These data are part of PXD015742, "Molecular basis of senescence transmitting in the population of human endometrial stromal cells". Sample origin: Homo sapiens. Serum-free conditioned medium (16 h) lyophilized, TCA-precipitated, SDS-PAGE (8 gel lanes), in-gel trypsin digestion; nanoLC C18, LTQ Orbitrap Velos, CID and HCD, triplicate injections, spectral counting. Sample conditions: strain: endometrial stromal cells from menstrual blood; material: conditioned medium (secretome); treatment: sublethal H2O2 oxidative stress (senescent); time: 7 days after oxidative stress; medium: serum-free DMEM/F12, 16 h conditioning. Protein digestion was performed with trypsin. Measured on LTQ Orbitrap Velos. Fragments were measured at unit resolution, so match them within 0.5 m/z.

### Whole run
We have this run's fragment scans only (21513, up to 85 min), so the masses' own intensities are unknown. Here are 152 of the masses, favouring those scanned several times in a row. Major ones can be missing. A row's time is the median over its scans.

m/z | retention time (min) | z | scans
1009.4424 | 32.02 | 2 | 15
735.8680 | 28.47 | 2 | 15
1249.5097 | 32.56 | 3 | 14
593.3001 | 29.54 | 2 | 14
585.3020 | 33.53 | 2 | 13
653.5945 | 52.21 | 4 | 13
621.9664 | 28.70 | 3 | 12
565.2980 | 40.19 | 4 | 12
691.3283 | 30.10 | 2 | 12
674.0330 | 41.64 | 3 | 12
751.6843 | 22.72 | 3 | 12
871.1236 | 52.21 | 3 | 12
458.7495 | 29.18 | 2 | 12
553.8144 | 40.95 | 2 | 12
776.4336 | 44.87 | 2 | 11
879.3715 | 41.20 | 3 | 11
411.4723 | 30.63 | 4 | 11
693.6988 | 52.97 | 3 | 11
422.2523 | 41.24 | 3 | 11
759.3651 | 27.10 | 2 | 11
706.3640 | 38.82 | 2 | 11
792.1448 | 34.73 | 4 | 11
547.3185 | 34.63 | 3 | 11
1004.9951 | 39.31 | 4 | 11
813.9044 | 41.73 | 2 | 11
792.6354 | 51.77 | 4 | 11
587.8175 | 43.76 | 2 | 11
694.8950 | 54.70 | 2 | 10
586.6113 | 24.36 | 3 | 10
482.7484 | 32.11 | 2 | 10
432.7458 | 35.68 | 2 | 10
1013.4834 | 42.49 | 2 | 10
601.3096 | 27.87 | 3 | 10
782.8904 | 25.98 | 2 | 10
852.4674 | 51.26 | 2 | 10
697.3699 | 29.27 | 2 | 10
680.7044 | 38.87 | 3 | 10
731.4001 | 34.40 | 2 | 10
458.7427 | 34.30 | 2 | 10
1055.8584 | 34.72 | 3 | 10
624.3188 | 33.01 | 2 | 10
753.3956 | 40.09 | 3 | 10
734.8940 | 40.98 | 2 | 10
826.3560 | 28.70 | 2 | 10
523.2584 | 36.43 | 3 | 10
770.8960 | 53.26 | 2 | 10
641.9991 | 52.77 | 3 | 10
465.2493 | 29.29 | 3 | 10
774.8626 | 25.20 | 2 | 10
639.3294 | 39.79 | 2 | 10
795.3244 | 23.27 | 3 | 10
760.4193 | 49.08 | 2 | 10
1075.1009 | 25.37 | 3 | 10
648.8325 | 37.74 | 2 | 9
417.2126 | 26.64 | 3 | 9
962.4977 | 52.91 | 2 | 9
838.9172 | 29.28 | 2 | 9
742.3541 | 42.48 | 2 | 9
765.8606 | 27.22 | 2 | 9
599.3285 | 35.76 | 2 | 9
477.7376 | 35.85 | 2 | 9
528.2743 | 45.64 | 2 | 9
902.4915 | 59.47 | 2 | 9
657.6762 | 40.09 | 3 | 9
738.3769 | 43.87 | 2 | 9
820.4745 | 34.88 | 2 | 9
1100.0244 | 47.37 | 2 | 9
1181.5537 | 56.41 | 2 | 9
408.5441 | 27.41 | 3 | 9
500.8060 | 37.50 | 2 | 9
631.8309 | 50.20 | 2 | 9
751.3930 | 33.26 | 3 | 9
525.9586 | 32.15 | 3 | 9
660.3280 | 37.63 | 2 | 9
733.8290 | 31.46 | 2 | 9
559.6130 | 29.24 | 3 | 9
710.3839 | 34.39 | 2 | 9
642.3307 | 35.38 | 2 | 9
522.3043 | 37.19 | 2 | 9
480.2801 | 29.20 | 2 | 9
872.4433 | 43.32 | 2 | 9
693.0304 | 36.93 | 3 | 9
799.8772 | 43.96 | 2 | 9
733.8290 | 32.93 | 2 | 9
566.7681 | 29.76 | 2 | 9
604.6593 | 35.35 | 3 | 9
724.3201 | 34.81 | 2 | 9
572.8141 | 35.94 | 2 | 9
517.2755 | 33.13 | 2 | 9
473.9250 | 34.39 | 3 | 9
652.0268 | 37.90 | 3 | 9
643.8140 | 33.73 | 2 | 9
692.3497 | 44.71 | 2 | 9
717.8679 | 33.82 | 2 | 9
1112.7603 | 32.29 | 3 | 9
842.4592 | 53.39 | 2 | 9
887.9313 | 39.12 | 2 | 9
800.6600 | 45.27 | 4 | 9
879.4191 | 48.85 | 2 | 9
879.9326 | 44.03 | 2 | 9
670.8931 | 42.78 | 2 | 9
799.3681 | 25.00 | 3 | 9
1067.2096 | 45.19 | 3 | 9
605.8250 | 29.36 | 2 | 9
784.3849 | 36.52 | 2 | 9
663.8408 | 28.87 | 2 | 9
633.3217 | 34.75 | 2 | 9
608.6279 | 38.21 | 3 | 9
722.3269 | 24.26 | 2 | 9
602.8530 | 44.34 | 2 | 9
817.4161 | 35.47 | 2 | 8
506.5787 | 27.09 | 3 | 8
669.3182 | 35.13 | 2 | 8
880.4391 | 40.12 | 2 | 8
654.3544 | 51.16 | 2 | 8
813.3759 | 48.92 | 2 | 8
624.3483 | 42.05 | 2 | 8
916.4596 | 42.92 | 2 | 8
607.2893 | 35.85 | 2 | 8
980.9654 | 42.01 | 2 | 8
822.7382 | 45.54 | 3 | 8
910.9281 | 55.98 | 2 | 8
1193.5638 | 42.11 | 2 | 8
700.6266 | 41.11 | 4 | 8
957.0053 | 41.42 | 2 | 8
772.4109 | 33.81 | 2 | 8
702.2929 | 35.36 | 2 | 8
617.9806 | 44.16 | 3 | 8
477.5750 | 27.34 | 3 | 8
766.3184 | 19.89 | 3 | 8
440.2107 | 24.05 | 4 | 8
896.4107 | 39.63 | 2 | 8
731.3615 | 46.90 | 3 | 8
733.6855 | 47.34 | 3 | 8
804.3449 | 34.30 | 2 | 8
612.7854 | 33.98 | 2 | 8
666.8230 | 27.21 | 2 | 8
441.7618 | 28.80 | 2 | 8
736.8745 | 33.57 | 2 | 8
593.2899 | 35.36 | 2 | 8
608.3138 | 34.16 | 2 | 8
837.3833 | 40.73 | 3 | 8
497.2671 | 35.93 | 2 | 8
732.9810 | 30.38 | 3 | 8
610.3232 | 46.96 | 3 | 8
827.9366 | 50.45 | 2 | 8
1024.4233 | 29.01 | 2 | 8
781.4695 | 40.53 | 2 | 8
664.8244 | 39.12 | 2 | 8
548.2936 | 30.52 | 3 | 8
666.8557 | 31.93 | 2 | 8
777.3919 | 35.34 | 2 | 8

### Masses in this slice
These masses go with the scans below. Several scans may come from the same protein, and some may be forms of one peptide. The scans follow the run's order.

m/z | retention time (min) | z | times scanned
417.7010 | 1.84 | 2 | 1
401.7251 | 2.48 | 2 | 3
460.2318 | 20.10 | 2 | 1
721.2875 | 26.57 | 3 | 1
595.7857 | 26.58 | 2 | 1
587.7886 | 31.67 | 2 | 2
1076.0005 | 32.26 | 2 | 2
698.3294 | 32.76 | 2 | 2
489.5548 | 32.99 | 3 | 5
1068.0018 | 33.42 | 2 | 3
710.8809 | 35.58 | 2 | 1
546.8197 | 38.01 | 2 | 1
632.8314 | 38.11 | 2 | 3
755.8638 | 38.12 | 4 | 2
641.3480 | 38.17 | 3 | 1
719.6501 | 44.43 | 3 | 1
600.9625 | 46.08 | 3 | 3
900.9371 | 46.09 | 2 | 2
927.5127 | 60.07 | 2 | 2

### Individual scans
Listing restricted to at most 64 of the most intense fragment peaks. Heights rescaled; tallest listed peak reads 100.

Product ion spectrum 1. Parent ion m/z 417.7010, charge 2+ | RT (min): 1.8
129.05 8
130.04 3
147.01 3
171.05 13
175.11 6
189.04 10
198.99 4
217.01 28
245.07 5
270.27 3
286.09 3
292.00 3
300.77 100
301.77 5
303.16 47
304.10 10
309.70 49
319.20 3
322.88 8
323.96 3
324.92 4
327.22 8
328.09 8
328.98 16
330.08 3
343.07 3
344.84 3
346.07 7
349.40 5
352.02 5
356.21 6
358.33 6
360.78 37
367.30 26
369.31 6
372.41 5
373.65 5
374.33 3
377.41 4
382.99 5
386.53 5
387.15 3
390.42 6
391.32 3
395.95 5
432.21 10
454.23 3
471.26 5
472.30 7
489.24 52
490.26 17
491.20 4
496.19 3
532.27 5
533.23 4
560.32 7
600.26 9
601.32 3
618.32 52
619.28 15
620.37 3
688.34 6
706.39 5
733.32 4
Peak assignments:
y1-H2O	129.05
y1	147.01
a2	189.04
b2-H2O	198.99
b2	217.01
y5-H2O²⁺	300.77
y2	303.16
y5²⁺	309.70
b3	346.07
y6²⁺	367.30
y3	432.21
y4-H2O	471.26
y4	489.24
y4 M+1	490.26
b5	532.27
y5-H2O	600.26
y5	618.32
y5 M+1	619.28
b6	688.34
y6	733.32
Suggested sequence: TDEGERK (confident, 99%)

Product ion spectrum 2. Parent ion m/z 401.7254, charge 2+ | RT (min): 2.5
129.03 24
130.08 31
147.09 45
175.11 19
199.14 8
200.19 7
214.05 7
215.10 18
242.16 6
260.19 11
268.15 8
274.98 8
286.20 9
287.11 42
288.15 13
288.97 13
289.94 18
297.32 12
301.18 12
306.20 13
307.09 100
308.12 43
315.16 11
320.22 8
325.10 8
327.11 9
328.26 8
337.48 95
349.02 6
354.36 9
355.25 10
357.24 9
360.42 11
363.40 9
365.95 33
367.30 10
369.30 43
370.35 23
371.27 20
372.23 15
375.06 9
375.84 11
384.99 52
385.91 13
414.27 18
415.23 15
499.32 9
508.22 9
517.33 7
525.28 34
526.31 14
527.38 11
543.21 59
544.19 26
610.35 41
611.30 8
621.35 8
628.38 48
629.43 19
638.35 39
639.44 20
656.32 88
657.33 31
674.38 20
Peak assignments:
a2	147.09
b2 or y1	175.11
y2	288.15
b6-H2O	610.35
y5	628.38
y5 M+1	629.43
Suggested sequence: SSDKPIR (leaning, 75%); or KMDIPAK (doubtful, 5%)

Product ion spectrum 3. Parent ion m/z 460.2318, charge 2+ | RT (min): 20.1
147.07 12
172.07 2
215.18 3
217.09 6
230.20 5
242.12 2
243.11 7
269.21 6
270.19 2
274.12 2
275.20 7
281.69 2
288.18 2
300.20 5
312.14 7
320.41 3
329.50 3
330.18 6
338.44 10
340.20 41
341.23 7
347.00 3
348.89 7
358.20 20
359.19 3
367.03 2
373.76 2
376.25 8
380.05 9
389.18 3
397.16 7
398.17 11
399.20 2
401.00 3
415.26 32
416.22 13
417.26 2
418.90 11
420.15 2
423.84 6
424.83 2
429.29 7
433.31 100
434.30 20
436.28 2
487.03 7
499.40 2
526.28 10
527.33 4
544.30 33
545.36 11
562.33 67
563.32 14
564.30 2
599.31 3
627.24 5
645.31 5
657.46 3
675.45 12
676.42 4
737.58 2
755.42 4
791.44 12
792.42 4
Peak assignments: -
Suggested sequence: unassigned

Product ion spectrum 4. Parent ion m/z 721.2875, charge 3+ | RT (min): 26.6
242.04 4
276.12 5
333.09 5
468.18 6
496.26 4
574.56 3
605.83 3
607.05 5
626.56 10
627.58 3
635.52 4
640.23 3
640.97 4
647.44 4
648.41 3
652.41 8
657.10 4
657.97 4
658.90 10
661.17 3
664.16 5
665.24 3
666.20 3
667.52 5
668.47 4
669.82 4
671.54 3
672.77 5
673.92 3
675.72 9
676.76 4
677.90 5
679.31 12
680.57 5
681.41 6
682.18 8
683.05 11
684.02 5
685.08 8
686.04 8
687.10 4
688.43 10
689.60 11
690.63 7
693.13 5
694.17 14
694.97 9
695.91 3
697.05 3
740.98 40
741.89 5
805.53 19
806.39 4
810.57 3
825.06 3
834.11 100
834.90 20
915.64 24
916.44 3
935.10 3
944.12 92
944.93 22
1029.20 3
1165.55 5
Peak assignments:
b2	276.12
b3	333.09
b4	496.26
y10²⁺	626.56
b6-H2O	664.16
b6	682.18
y18³⁺	683.05
y5	685.08
y13²⁺	740.98
y14²⁺	805.53
y15²⁺	834.11
y16²⁺	915.64
y17²⁺	944.12
Suggested sequence: DC[Carbamidomethyl]GYGEGGDAYC[Carbamidomethyl]TAC[Carbamidomethyl]PPRR (fairly confident, 90%)

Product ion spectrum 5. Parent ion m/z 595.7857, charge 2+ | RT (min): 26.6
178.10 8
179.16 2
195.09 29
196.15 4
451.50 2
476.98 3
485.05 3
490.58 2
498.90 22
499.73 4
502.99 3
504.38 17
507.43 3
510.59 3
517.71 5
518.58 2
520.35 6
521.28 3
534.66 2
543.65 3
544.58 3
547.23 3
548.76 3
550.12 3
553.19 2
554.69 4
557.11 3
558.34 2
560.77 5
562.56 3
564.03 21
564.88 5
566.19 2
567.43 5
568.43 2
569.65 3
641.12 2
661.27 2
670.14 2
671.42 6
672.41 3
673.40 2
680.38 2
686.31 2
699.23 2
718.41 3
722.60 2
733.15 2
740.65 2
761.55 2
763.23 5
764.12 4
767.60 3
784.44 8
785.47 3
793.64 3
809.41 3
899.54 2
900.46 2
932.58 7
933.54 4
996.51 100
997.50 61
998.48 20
Peak assignments:
b2	195.09
y8²⁺	498.90
b5	520.35
y5	671.42
y5 M+1	672.41
y6	784.44
y6 M+1	785.47
y7	899.54
y8	996.51
y8 M+1	997.50
Suggested sequence: GHPDLSVM[Oxidation]YR (confident, 99%)

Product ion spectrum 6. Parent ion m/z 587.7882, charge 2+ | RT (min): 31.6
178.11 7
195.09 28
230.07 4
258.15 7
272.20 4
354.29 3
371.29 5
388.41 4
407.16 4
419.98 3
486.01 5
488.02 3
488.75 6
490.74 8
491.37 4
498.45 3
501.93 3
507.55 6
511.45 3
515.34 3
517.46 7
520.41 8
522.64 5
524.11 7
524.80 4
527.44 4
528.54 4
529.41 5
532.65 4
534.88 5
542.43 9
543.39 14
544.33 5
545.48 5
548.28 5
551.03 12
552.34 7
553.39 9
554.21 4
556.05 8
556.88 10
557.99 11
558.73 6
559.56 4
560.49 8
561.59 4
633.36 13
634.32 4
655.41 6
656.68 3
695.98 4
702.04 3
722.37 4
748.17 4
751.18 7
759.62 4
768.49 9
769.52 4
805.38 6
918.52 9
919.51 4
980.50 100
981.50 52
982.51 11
Compared with scan 5, this peptide measures about 16.00 Da lighter. Recurring here: scan 5's b2 and b5. Shifted by that mass, divided by the ion's charge: that scan's y5 to 655.41, y6 to 768.49, y8 to 980.50, y8²⁺ to 490.74.
Peak assignments:
b2	195.09
b4	407.16
y8²⁺	490.74
b5	520.41
y5	655.41
y6	768.49
y6 M+1	769.52
y8	980.50
y8 M+1	981.50
Suggested sequence: GHPDLSVMYR (fairly confident, 90%)

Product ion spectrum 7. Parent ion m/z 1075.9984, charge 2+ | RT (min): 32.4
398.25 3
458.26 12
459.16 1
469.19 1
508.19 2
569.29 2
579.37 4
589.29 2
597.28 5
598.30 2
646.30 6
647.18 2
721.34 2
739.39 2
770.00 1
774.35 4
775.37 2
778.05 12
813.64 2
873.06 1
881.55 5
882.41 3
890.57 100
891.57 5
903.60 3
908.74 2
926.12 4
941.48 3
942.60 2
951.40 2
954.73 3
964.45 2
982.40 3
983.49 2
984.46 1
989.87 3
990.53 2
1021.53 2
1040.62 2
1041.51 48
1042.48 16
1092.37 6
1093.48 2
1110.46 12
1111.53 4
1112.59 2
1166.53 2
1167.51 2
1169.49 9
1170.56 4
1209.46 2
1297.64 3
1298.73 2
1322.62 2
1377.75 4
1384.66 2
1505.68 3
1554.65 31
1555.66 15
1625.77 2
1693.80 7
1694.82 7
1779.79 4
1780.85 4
Peak assignments:
y4	458.26
y4 M+1	459.16
b6	469.19
b7-H2O	508.19
b8-H2O	579.37
y5	589.29
b8	597.28
y6	646.30
y6 M+1	647.18
y15²⁺	721.34
a10	739.39
y7	774.35
y7 M+1	775.37
y16²⁺	778.05
y19-H2O²⁺	881.55
y19²⁺	890.57
y20²⁺	926.12
b12-H2O	964.45
b12	982.40
b12 M+1	983.49
b13-H2O	1021.53
y10	1041.51
y10 M+1	1042.48
b14-H2O	1092.37
b14	1110.46
b14 M+1	1111.53
y11	1112.59
y12	1169.49
y12 M+1	1170.56
y13	1297.64
y13 M+1	1298.73
b17	1377.75
b18	1505.68
y16	1554.65
y16 M+1	1555.66
y17	1625.77
b20	1693.80
b20 M+1	1694.82
y19	1779.79
y19 M+1	1780.85
Suggested sequence: GDAGAPGAP[Oxidation]GSQGAPGLQGMPGER (fairly confident, 90%)

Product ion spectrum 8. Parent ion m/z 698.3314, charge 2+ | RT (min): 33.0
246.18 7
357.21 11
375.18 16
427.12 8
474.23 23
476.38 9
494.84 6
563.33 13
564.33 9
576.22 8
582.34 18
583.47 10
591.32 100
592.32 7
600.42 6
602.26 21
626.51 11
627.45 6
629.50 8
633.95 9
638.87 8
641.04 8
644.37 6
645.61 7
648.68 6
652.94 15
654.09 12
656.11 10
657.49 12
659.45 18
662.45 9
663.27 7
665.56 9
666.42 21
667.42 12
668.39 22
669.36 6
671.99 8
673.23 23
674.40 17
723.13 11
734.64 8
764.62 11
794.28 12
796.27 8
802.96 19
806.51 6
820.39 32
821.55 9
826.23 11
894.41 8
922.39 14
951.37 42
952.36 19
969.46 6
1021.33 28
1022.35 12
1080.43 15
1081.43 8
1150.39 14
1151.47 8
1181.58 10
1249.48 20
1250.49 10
Peak assignments:
y2	246.18
y3	375.18
b4-H2O	427.12
y4	474.23
y8²⁺	476.38
b5	576.22
y10²⁺	591.32
y5	602.26
y11²⁺	641.04
y6	673.23
b6	723.13
b7	794.28
y7	820.39
y7 M+1	821.55
a8	894.41
b8	922.39
y8	951.37
y8 M+1	952.36
b9	1021.33
b9 M+1	1022.35
y9	1080.43
y9 M+1	1081.43
b10	1150.39
b10 M+1	1151.47
y10	1181.58
b11	1249.48
b11 M+1	1250.49
Suggested sequence: DVTEMM[Oxidation]AQVEVK (fairly confident, 95%)

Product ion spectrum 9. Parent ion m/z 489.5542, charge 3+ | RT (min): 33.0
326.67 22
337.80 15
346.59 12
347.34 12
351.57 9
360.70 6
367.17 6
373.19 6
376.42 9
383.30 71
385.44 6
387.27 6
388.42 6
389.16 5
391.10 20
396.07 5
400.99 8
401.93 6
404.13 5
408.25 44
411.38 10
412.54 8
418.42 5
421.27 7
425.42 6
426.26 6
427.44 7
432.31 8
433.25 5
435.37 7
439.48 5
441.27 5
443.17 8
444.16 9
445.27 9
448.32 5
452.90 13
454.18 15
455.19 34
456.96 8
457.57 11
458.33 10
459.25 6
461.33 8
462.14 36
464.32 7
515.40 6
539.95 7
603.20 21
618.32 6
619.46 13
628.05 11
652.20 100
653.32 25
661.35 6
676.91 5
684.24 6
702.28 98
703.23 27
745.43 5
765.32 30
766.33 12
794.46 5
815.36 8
Peak assignments:
y5²⁺	326.67
b6²⁺	351.57
b3	373.19
y6²⁺	383.30
b7²⁺	408.25
b5	603.20
y10²⁺	628.05
y5	652.20
y5 M+1	653.32
b6	702.28
b6 M+1	703.23
y6	765.32
y6 M+1	766.33
b7	815.36
Suggested sequence: VLC[Carbamidomethyl]DDVIC[Carbamidomethyl]DETK (confident, 99%)

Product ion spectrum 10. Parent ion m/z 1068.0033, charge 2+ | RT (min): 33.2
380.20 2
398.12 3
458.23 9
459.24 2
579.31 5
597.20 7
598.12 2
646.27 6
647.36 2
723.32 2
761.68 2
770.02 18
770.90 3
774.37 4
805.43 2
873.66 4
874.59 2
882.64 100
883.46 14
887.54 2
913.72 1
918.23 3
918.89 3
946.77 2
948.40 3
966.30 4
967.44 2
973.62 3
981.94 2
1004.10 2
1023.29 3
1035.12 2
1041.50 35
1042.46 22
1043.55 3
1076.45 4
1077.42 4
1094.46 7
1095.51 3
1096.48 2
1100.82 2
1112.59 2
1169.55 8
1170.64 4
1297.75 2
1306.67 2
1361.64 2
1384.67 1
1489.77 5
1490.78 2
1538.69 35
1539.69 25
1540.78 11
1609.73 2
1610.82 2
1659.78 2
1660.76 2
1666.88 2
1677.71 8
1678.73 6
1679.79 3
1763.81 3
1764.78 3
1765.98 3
Against scan 7, this peptide measures about 15.99 Da lighter. Shared peaks include that scan's b8, y4, y6, y7, y10, y11 and y12. Shifted by that mass: that scan's b12 to 966.30, b14 to 1094.46, b17 to 1361.64, b18 to 1489.77, b20 to 1677.71.
Peak assignments:
y4	458.23
y4 M+1	459.24
b8-H2O	579.31
b8	597.20
b8 M+1	598.12
y6	646.27
y6 M+1	647.36
a10	723.32
y16²⁺	770.02
y7	774.37
y17²⁺	805.43
y19²⁺	882.64
y8	887.54
b12-H2O	948.40
b12	966.30
b12 M+1	967.44
y22²⁺	981.94
b13	1023.29
y10	1041.50
y10 M+1	1042.46
b14-H2O	1076.45
b14	1094.46
y11	1112.59
y12	1169.55
y12 M+1	1170.64
b17	1361.64
b18	1489.77
b18 M+1	1490.78
y16	1538.69
y16 M+1	1539.69
b20-H2O	1659.78
b20	1677.71
b20 M+1	1678.73
y19	1763.81
y19 M+1	1764.78
Suggested sequence: GDAGAPGAPGSQGAPGLQGMPGER (confident, 99%)

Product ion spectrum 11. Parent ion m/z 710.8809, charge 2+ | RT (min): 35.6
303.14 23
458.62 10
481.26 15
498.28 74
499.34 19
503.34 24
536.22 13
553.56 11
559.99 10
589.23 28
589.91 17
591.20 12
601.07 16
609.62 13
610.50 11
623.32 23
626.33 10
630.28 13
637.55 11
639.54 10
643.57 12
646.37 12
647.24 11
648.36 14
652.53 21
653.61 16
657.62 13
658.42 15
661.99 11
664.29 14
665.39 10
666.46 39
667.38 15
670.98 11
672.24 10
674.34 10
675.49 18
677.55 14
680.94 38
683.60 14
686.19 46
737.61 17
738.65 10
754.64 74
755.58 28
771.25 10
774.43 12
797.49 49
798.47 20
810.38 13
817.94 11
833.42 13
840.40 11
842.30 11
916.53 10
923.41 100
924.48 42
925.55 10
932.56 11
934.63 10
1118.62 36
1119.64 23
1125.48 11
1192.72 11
Peak assignments:
y2	303.14
b4-NH3	481.26
b4	498.28
b4 M+1	499.34
y6-NH3	630.28
b6	774.43
y7	810.38
y8	923.41
y8 M+1	924.48
b8	932.56
b10	1118.62
b10 M+1	1119.64
Suggested sequence: RLLDLYSAGEQR (confident, 99%)

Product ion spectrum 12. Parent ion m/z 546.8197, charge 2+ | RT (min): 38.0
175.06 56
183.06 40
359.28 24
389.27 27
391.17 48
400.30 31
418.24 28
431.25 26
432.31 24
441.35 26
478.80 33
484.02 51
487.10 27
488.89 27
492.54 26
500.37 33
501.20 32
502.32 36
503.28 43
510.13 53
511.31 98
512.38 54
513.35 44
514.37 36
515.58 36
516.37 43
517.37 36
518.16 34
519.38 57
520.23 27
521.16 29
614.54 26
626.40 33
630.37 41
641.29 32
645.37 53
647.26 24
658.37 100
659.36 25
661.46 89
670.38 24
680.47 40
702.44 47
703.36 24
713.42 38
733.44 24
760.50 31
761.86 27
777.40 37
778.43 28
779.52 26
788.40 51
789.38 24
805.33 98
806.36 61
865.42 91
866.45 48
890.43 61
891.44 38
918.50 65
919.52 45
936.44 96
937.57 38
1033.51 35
Peak assignments:
y1	175.06
b3	391.17
y3-NH3	418.24
b4-NH3	431.25
y5	645.37
b6	658.37
b6 M+1	659.36
y6	702.44
y6 M+1	703.36
b7	805.33
b7 M+1	806.36
y7	865.42
y7 M+1	866.45
b8	918.50
b8 M+1	919.52
y8	936.44
y8 M+1	937.57
Suggested sequence: RAYGPLFLR (confident, 99%)

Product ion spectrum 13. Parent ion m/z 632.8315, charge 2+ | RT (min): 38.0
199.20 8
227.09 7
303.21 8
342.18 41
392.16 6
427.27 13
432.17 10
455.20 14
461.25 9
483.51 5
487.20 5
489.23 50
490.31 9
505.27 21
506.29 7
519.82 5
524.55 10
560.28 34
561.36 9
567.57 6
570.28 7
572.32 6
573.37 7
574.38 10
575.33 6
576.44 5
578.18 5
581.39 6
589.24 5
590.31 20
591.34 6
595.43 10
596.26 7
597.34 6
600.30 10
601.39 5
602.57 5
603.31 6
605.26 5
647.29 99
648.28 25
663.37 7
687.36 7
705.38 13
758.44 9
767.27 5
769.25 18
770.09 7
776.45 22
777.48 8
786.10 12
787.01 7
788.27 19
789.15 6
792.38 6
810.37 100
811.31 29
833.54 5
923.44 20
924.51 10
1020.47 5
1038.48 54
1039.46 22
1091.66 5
Compared with scan 11, the neutral mass is about 156.10 Da lighter. Shared peaks include scan 11's y2, y7 and y8. Shifted by that mass: scan 11's b4 to 342.18 (b3 here), b8 to 776.45 (b7 here).
Peak assignments:
a2	199.20
b2	227.09
y2	303.21
b3	342.18
a4	427.27
y3	432.17
b4	455.20
y4	489.23
y4 M+1	490.31
y9²⁺	519.82
y5	560.28
y5 M+1	561.36
a5	590.31
b5-H2O	600.30
b5-H2O M+1	601.39
y6	647.29
y6 M+1	648.28
b6-H2O	687.36
b6	705.38
b7-H2O	758.44
b7	776.45
b7 M+1	777.48
y7-H2O	792.38
y7	810.37
y7 M+1	811.31
b8	833.54
y8	923.44
y8 M+1	924.51
y9-H2O	1020.47
y9	1038.48
y9 M+1	1039.46
Suggested sequence: LLDLYSAGEQR (confident, 99%)

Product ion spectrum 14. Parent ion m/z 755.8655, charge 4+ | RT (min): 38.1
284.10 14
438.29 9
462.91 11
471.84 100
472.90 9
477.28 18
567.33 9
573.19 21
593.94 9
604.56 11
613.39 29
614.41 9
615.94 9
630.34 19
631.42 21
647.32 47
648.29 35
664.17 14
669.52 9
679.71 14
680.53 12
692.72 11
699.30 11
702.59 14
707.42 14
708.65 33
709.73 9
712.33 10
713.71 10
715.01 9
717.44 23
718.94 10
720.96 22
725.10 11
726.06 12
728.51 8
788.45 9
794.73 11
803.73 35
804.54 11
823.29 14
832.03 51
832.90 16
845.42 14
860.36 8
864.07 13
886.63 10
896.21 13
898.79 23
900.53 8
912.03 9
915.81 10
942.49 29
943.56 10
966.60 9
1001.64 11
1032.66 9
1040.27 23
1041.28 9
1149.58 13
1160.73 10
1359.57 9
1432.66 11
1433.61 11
Peak assignments:
y10²⁺	471.84
y5	573.19
y13²⁺ or y6-NH3	613.39
y6	630.34
b8	647.32
y7-H2O or b16-H2O²⁺	699.30
b16²⁺	708.65
y7	717.44
y8	788.45
y17²⁺	803.73
y18²⁺	832.03
y9	845.42
y19²⁺	896.21
y10	942.49
y10 M+1	943.56
b22-H2O²⁺	966.60
b23²⁺	1040.27
Suggested sequence: GLPGPPGAPGPQGFQGPPGEPGEPGASGPM[Oxidation]GPR (fairly confident, 90%)

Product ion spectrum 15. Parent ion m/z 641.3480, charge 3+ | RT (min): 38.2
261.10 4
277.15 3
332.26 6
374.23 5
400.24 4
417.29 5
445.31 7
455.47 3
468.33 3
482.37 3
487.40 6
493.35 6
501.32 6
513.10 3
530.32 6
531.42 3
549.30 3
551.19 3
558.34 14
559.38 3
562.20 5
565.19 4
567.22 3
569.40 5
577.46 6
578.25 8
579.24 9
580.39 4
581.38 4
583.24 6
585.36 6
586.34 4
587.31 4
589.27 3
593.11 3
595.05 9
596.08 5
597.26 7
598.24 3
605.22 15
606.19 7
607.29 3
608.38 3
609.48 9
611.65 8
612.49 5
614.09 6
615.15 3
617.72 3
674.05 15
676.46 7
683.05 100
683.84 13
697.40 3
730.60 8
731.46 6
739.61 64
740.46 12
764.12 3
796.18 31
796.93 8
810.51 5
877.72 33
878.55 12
Peak assignments:
b3	332.26
y3	400.24
b4	445.31
y4	501.32
b5	558.34
b5 M+1	559.38
y10²⁺	578.25
y12-H2O²⁺	674.05
y12²⁺	683.05
y13-H2O²⁺	730.60
y13²⁺	739.61
y14²⁺	796.18
y15²⁺	877.72
Suggested sequence: APYILPLQTDTAHTPQR (fairly confident, 90%)

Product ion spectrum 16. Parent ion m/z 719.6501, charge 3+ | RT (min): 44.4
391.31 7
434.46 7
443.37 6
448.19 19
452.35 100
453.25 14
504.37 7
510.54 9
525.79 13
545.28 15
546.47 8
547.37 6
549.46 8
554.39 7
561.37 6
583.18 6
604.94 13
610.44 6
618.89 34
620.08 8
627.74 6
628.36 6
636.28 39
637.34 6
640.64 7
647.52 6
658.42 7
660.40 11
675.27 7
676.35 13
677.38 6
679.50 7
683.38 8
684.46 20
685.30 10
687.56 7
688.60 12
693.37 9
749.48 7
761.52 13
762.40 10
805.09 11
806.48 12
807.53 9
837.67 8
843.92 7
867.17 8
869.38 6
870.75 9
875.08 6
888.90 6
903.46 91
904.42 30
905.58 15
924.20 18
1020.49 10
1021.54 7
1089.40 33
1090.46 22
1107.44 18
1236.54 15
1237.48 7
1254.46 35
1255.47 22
Peak assignments:
y3	391.31
y9-H2O²⁺	443.37
y4	448.19
y9²⁺	452.35
y10²⁺	525.79
b4	545.28
b9²⁺	554.39
y12²⁺	604.94
b10-H2O²⁺	618.89
b10²⁺	627.74
y6	636.28
y6 M+1	637.34
b5 or y13-H2O²⁺	660.40
b11²⁺	676.35
b13²⁺	761.52
b14²⁺	805.09
y8	806.48
b16-H2O²⁺	875.08
y9	903.46
y9 M+1	904.42
y17²⁺	924.20
b8	1020.49
b8 M+1	1021.54
b9-H2O	1089.40
b9-H2O M+1	1090.46
b9	1107.44
b10	1254.46
b10 M+1	1255.47
Suggested sequence: YFAYDC[Carbamidomethyl]EASFPGISTGPM[Oxidation]K (confident, 99%)

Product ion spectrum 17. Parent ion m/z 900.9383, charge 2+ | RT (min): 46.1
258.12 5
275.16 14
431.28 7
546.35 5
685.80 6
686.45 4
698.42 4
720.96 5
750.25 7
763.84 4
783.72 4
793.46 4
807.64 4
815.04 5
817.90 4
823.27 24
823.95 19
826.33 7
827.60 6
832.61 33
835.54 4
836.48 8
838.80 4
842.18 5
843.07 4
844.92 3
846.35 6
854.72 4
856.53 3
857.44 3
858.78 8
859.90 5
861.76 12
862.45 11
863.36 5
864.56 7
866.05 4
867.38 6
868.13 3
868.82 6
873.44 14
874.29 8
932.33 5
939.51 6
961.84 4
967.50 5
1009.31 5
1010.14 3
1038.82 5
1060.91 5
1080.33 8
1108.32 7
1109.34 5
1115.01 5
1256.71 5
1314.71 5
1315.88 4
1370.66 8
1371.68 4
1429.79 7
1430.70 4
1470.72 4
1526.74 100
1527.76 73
Peak assignments:
b2 or y2	275.16
y4	431.28
y5	546.35
y14-H2O²⁺	823.27
y14²⁺	832.61
b7	862.45
b7 M+1	863.36
y8	939.51
y11	1314.71
y11 M+1	1315.88
b11	1370.66
b11 M+1	1371.68
y12	1429.79
y12 M+1	1430.70
y13	1526.74
y13 M+1	1527.76
Suggested sequence: HHPDFEVFVFDVGQK (confident, 99%)

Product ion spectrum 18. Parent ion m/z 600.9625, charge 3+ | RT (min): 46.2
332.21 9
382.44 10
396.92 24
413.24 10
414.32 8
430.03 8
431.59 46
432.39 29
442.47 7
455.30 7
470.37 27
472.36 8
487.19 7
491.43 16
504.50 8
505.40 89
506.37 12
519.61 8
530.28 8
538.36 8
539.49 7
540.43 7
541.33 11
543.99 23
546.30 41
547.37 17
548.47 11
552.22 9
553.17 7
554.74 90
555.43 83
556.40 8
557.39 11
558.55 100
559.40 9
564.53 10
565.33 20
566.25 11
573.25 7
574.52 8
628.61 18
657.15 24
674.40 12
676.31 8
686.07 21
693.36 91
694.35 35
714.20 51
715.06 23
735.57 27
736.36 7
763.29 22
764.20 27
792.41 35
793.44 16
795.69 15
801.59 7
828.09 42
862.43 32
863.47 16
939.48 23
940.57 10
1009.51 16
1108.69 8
The same neutral mass as scan 17, at another charge and at about the same time. Recurring here: scan 17's b7, y5 and y8.
Peak assignments:
y3	332.21
b6²⁺	382.44
y7²⁺	396.92
y4-H2O	413.24
b7²⁺	431.59
y8²⁺	470.37
b4	487.19
b8²⁺	505.40
y5	546.30
y5 M+1	547.37
b9²⁺	554.74
b10²⁺	628.61
y6-NH3	676.31
b11²⁺	686.07
y6	693.36
y6 M+1	694.35
b12²⁺	735.57
b6	763.29
y13²⁺ or b13²⁺	764.20
y7	792.41
y7 M+1	793.44
b14²⁺	828.09
b7	862.43
b7 M+1	863.47
y8	939.48
y8 M+1	940.57
b8	1009.51
b9	1108.69
Suggested sequence: HHPDFEVFVFDVGQK (confident, 99%)

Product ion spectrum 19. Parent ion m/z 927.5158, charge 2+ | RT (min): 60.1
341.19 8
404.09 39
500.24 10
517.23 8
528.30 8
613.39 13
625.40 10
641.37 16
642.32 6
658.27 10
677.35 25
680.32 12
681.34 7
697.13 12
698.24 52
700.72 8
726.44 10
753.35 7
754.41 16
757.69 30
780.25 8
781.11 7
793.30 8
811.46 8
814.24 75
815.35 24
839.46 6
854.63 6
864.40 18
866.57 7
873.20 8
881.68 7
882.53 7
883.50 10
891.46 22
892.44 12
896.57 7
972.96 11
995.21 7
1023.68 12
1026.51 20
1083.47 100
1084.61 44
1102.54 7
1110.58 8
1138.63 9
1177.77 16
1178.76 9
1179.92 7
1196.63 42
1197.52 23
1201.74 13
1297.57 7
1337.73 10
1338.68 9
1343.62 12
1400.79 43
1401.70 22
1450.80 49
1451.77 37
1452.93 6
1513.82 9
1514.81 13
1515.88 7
Peak assignments:
b3	341.19
y3	404.09
y4-NH3	500.24
y4	517.23
b6-NH3	641.37
b6-NH3 M+1	642.32
b6	658.27
y5	677.35
y12²⁺	700.72
b7-H2O	753.35
b7-NH3	754.41
y13²⁺	757.69
b8-NH3	811.46
y6	814.24
y6 M+1	815.35
b15²⁺	854.63
y7-NH3	896.57
b10-NH3	1023.68
y8	1026.51
y9	1083.47
y9 M+1	1084.61
b11	1177.77
b11 M+1	1178.76
y10	1196.63
y10 M+1	1197.52
b12	1337.73
b12 M+1	1338.68
y11	1343.62
y12	1400.79
y12 M+1	1401.70
b13	1450.80
b13 M+1	1451.77
y13	1513.82
Suggested sequence: INLLGFLGLVHC[Carbamidomethyl]LPC[Carbamidomethyl]K (confident, 99%)

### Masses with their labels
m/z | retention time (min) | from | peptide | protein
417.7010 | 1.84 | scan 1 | TDEGERK | LAMB1
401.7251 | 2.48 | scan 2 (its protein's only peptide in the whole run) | SSDKPIR (uncertain) | SH3GL1, if the peptide is right (rests on one peptide)
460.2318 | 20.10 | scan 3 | not assigned | -
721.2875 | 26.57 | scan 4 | DC[Carbamidomethyl]GYGEGGDAYC[Carbamidomethyl]TAC[Carbamidomethyl]PPRR | EDA2R
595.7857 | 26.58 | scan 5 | GHPDLSVM[Oxidation]YR | FSTL3
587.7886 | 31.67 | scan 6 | GHPDLSVMYR | FSTL3
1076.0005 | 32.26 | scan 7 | GDAGAPGAP[Oxidation]GSQGAPGLQGMPGER | COL1A1
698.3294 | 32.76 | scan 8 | DVTEMM[Oxidation]AQVEVK | LAMB1
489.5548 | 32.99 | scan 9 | VLC[Carbamidomethyl]DDVIC[Carbamidomethyl]DETK | COL1A1
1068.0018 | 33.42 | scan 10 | GDAGAPGAPGSQGAPGLQGMPGER | COL1A1
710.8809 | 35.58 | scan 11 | RLLDLYSAGEQR | MXRA8
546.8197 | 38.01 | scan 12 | RAYGPLFLR | MXRA8
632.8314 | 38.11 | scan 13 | LLDLYSAGEQR | MXRA8
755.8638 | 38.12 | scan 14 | GLPGPPGAPGPQGFQGPPGEPGEPGASGPM[Oxidation]GPR | COL1A1
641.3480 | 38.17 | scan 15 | APYILPLQTDTAHTPQR | THSD4
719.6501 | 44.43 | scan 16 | YFAYDC[Carbamidomethyl]EASFPGISTGPM[Oxidation]K | LAMB1
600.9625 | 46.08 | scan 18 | HHPDFEVFVFDVGQK | CTBS
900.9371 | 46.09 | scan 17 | HHPDFEVFVFDVGQK | CTBS
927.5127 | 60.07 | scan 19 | INLLGFLGLVHC[Carbamidomethyl]LPC[Carbamidomethyl]K | FSTL3

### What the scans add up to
- Scans 1, 8 and 16: 3 peptides of Laminin subunit beta-1 (LAMB1, P07942). These scans cover residues 165-183, 1259-1270 and 1418-1424 of its 1786 residues.
- Scans 5, 6 and 19: 2 peptides of Follistatin-related protein 3 (FSTL3, O95633). These scans cover residues 81-96 and 155-164 of its 263 residues.
- Scans 7, 9, 10 and 14: 3 peptides of Collagen alpha-1(I) chain (COL1A1, P02452). These scans cover residues 68-79, 188-220 and 710-733 of its 1464 residues.
- Scans 11, 12 and 13: 3 peptides of Matrix remodeling-associated protein 8 (MXRA8, Q9BRK3). These scans cover residues 87-98 and 232-240 of its 442 residues.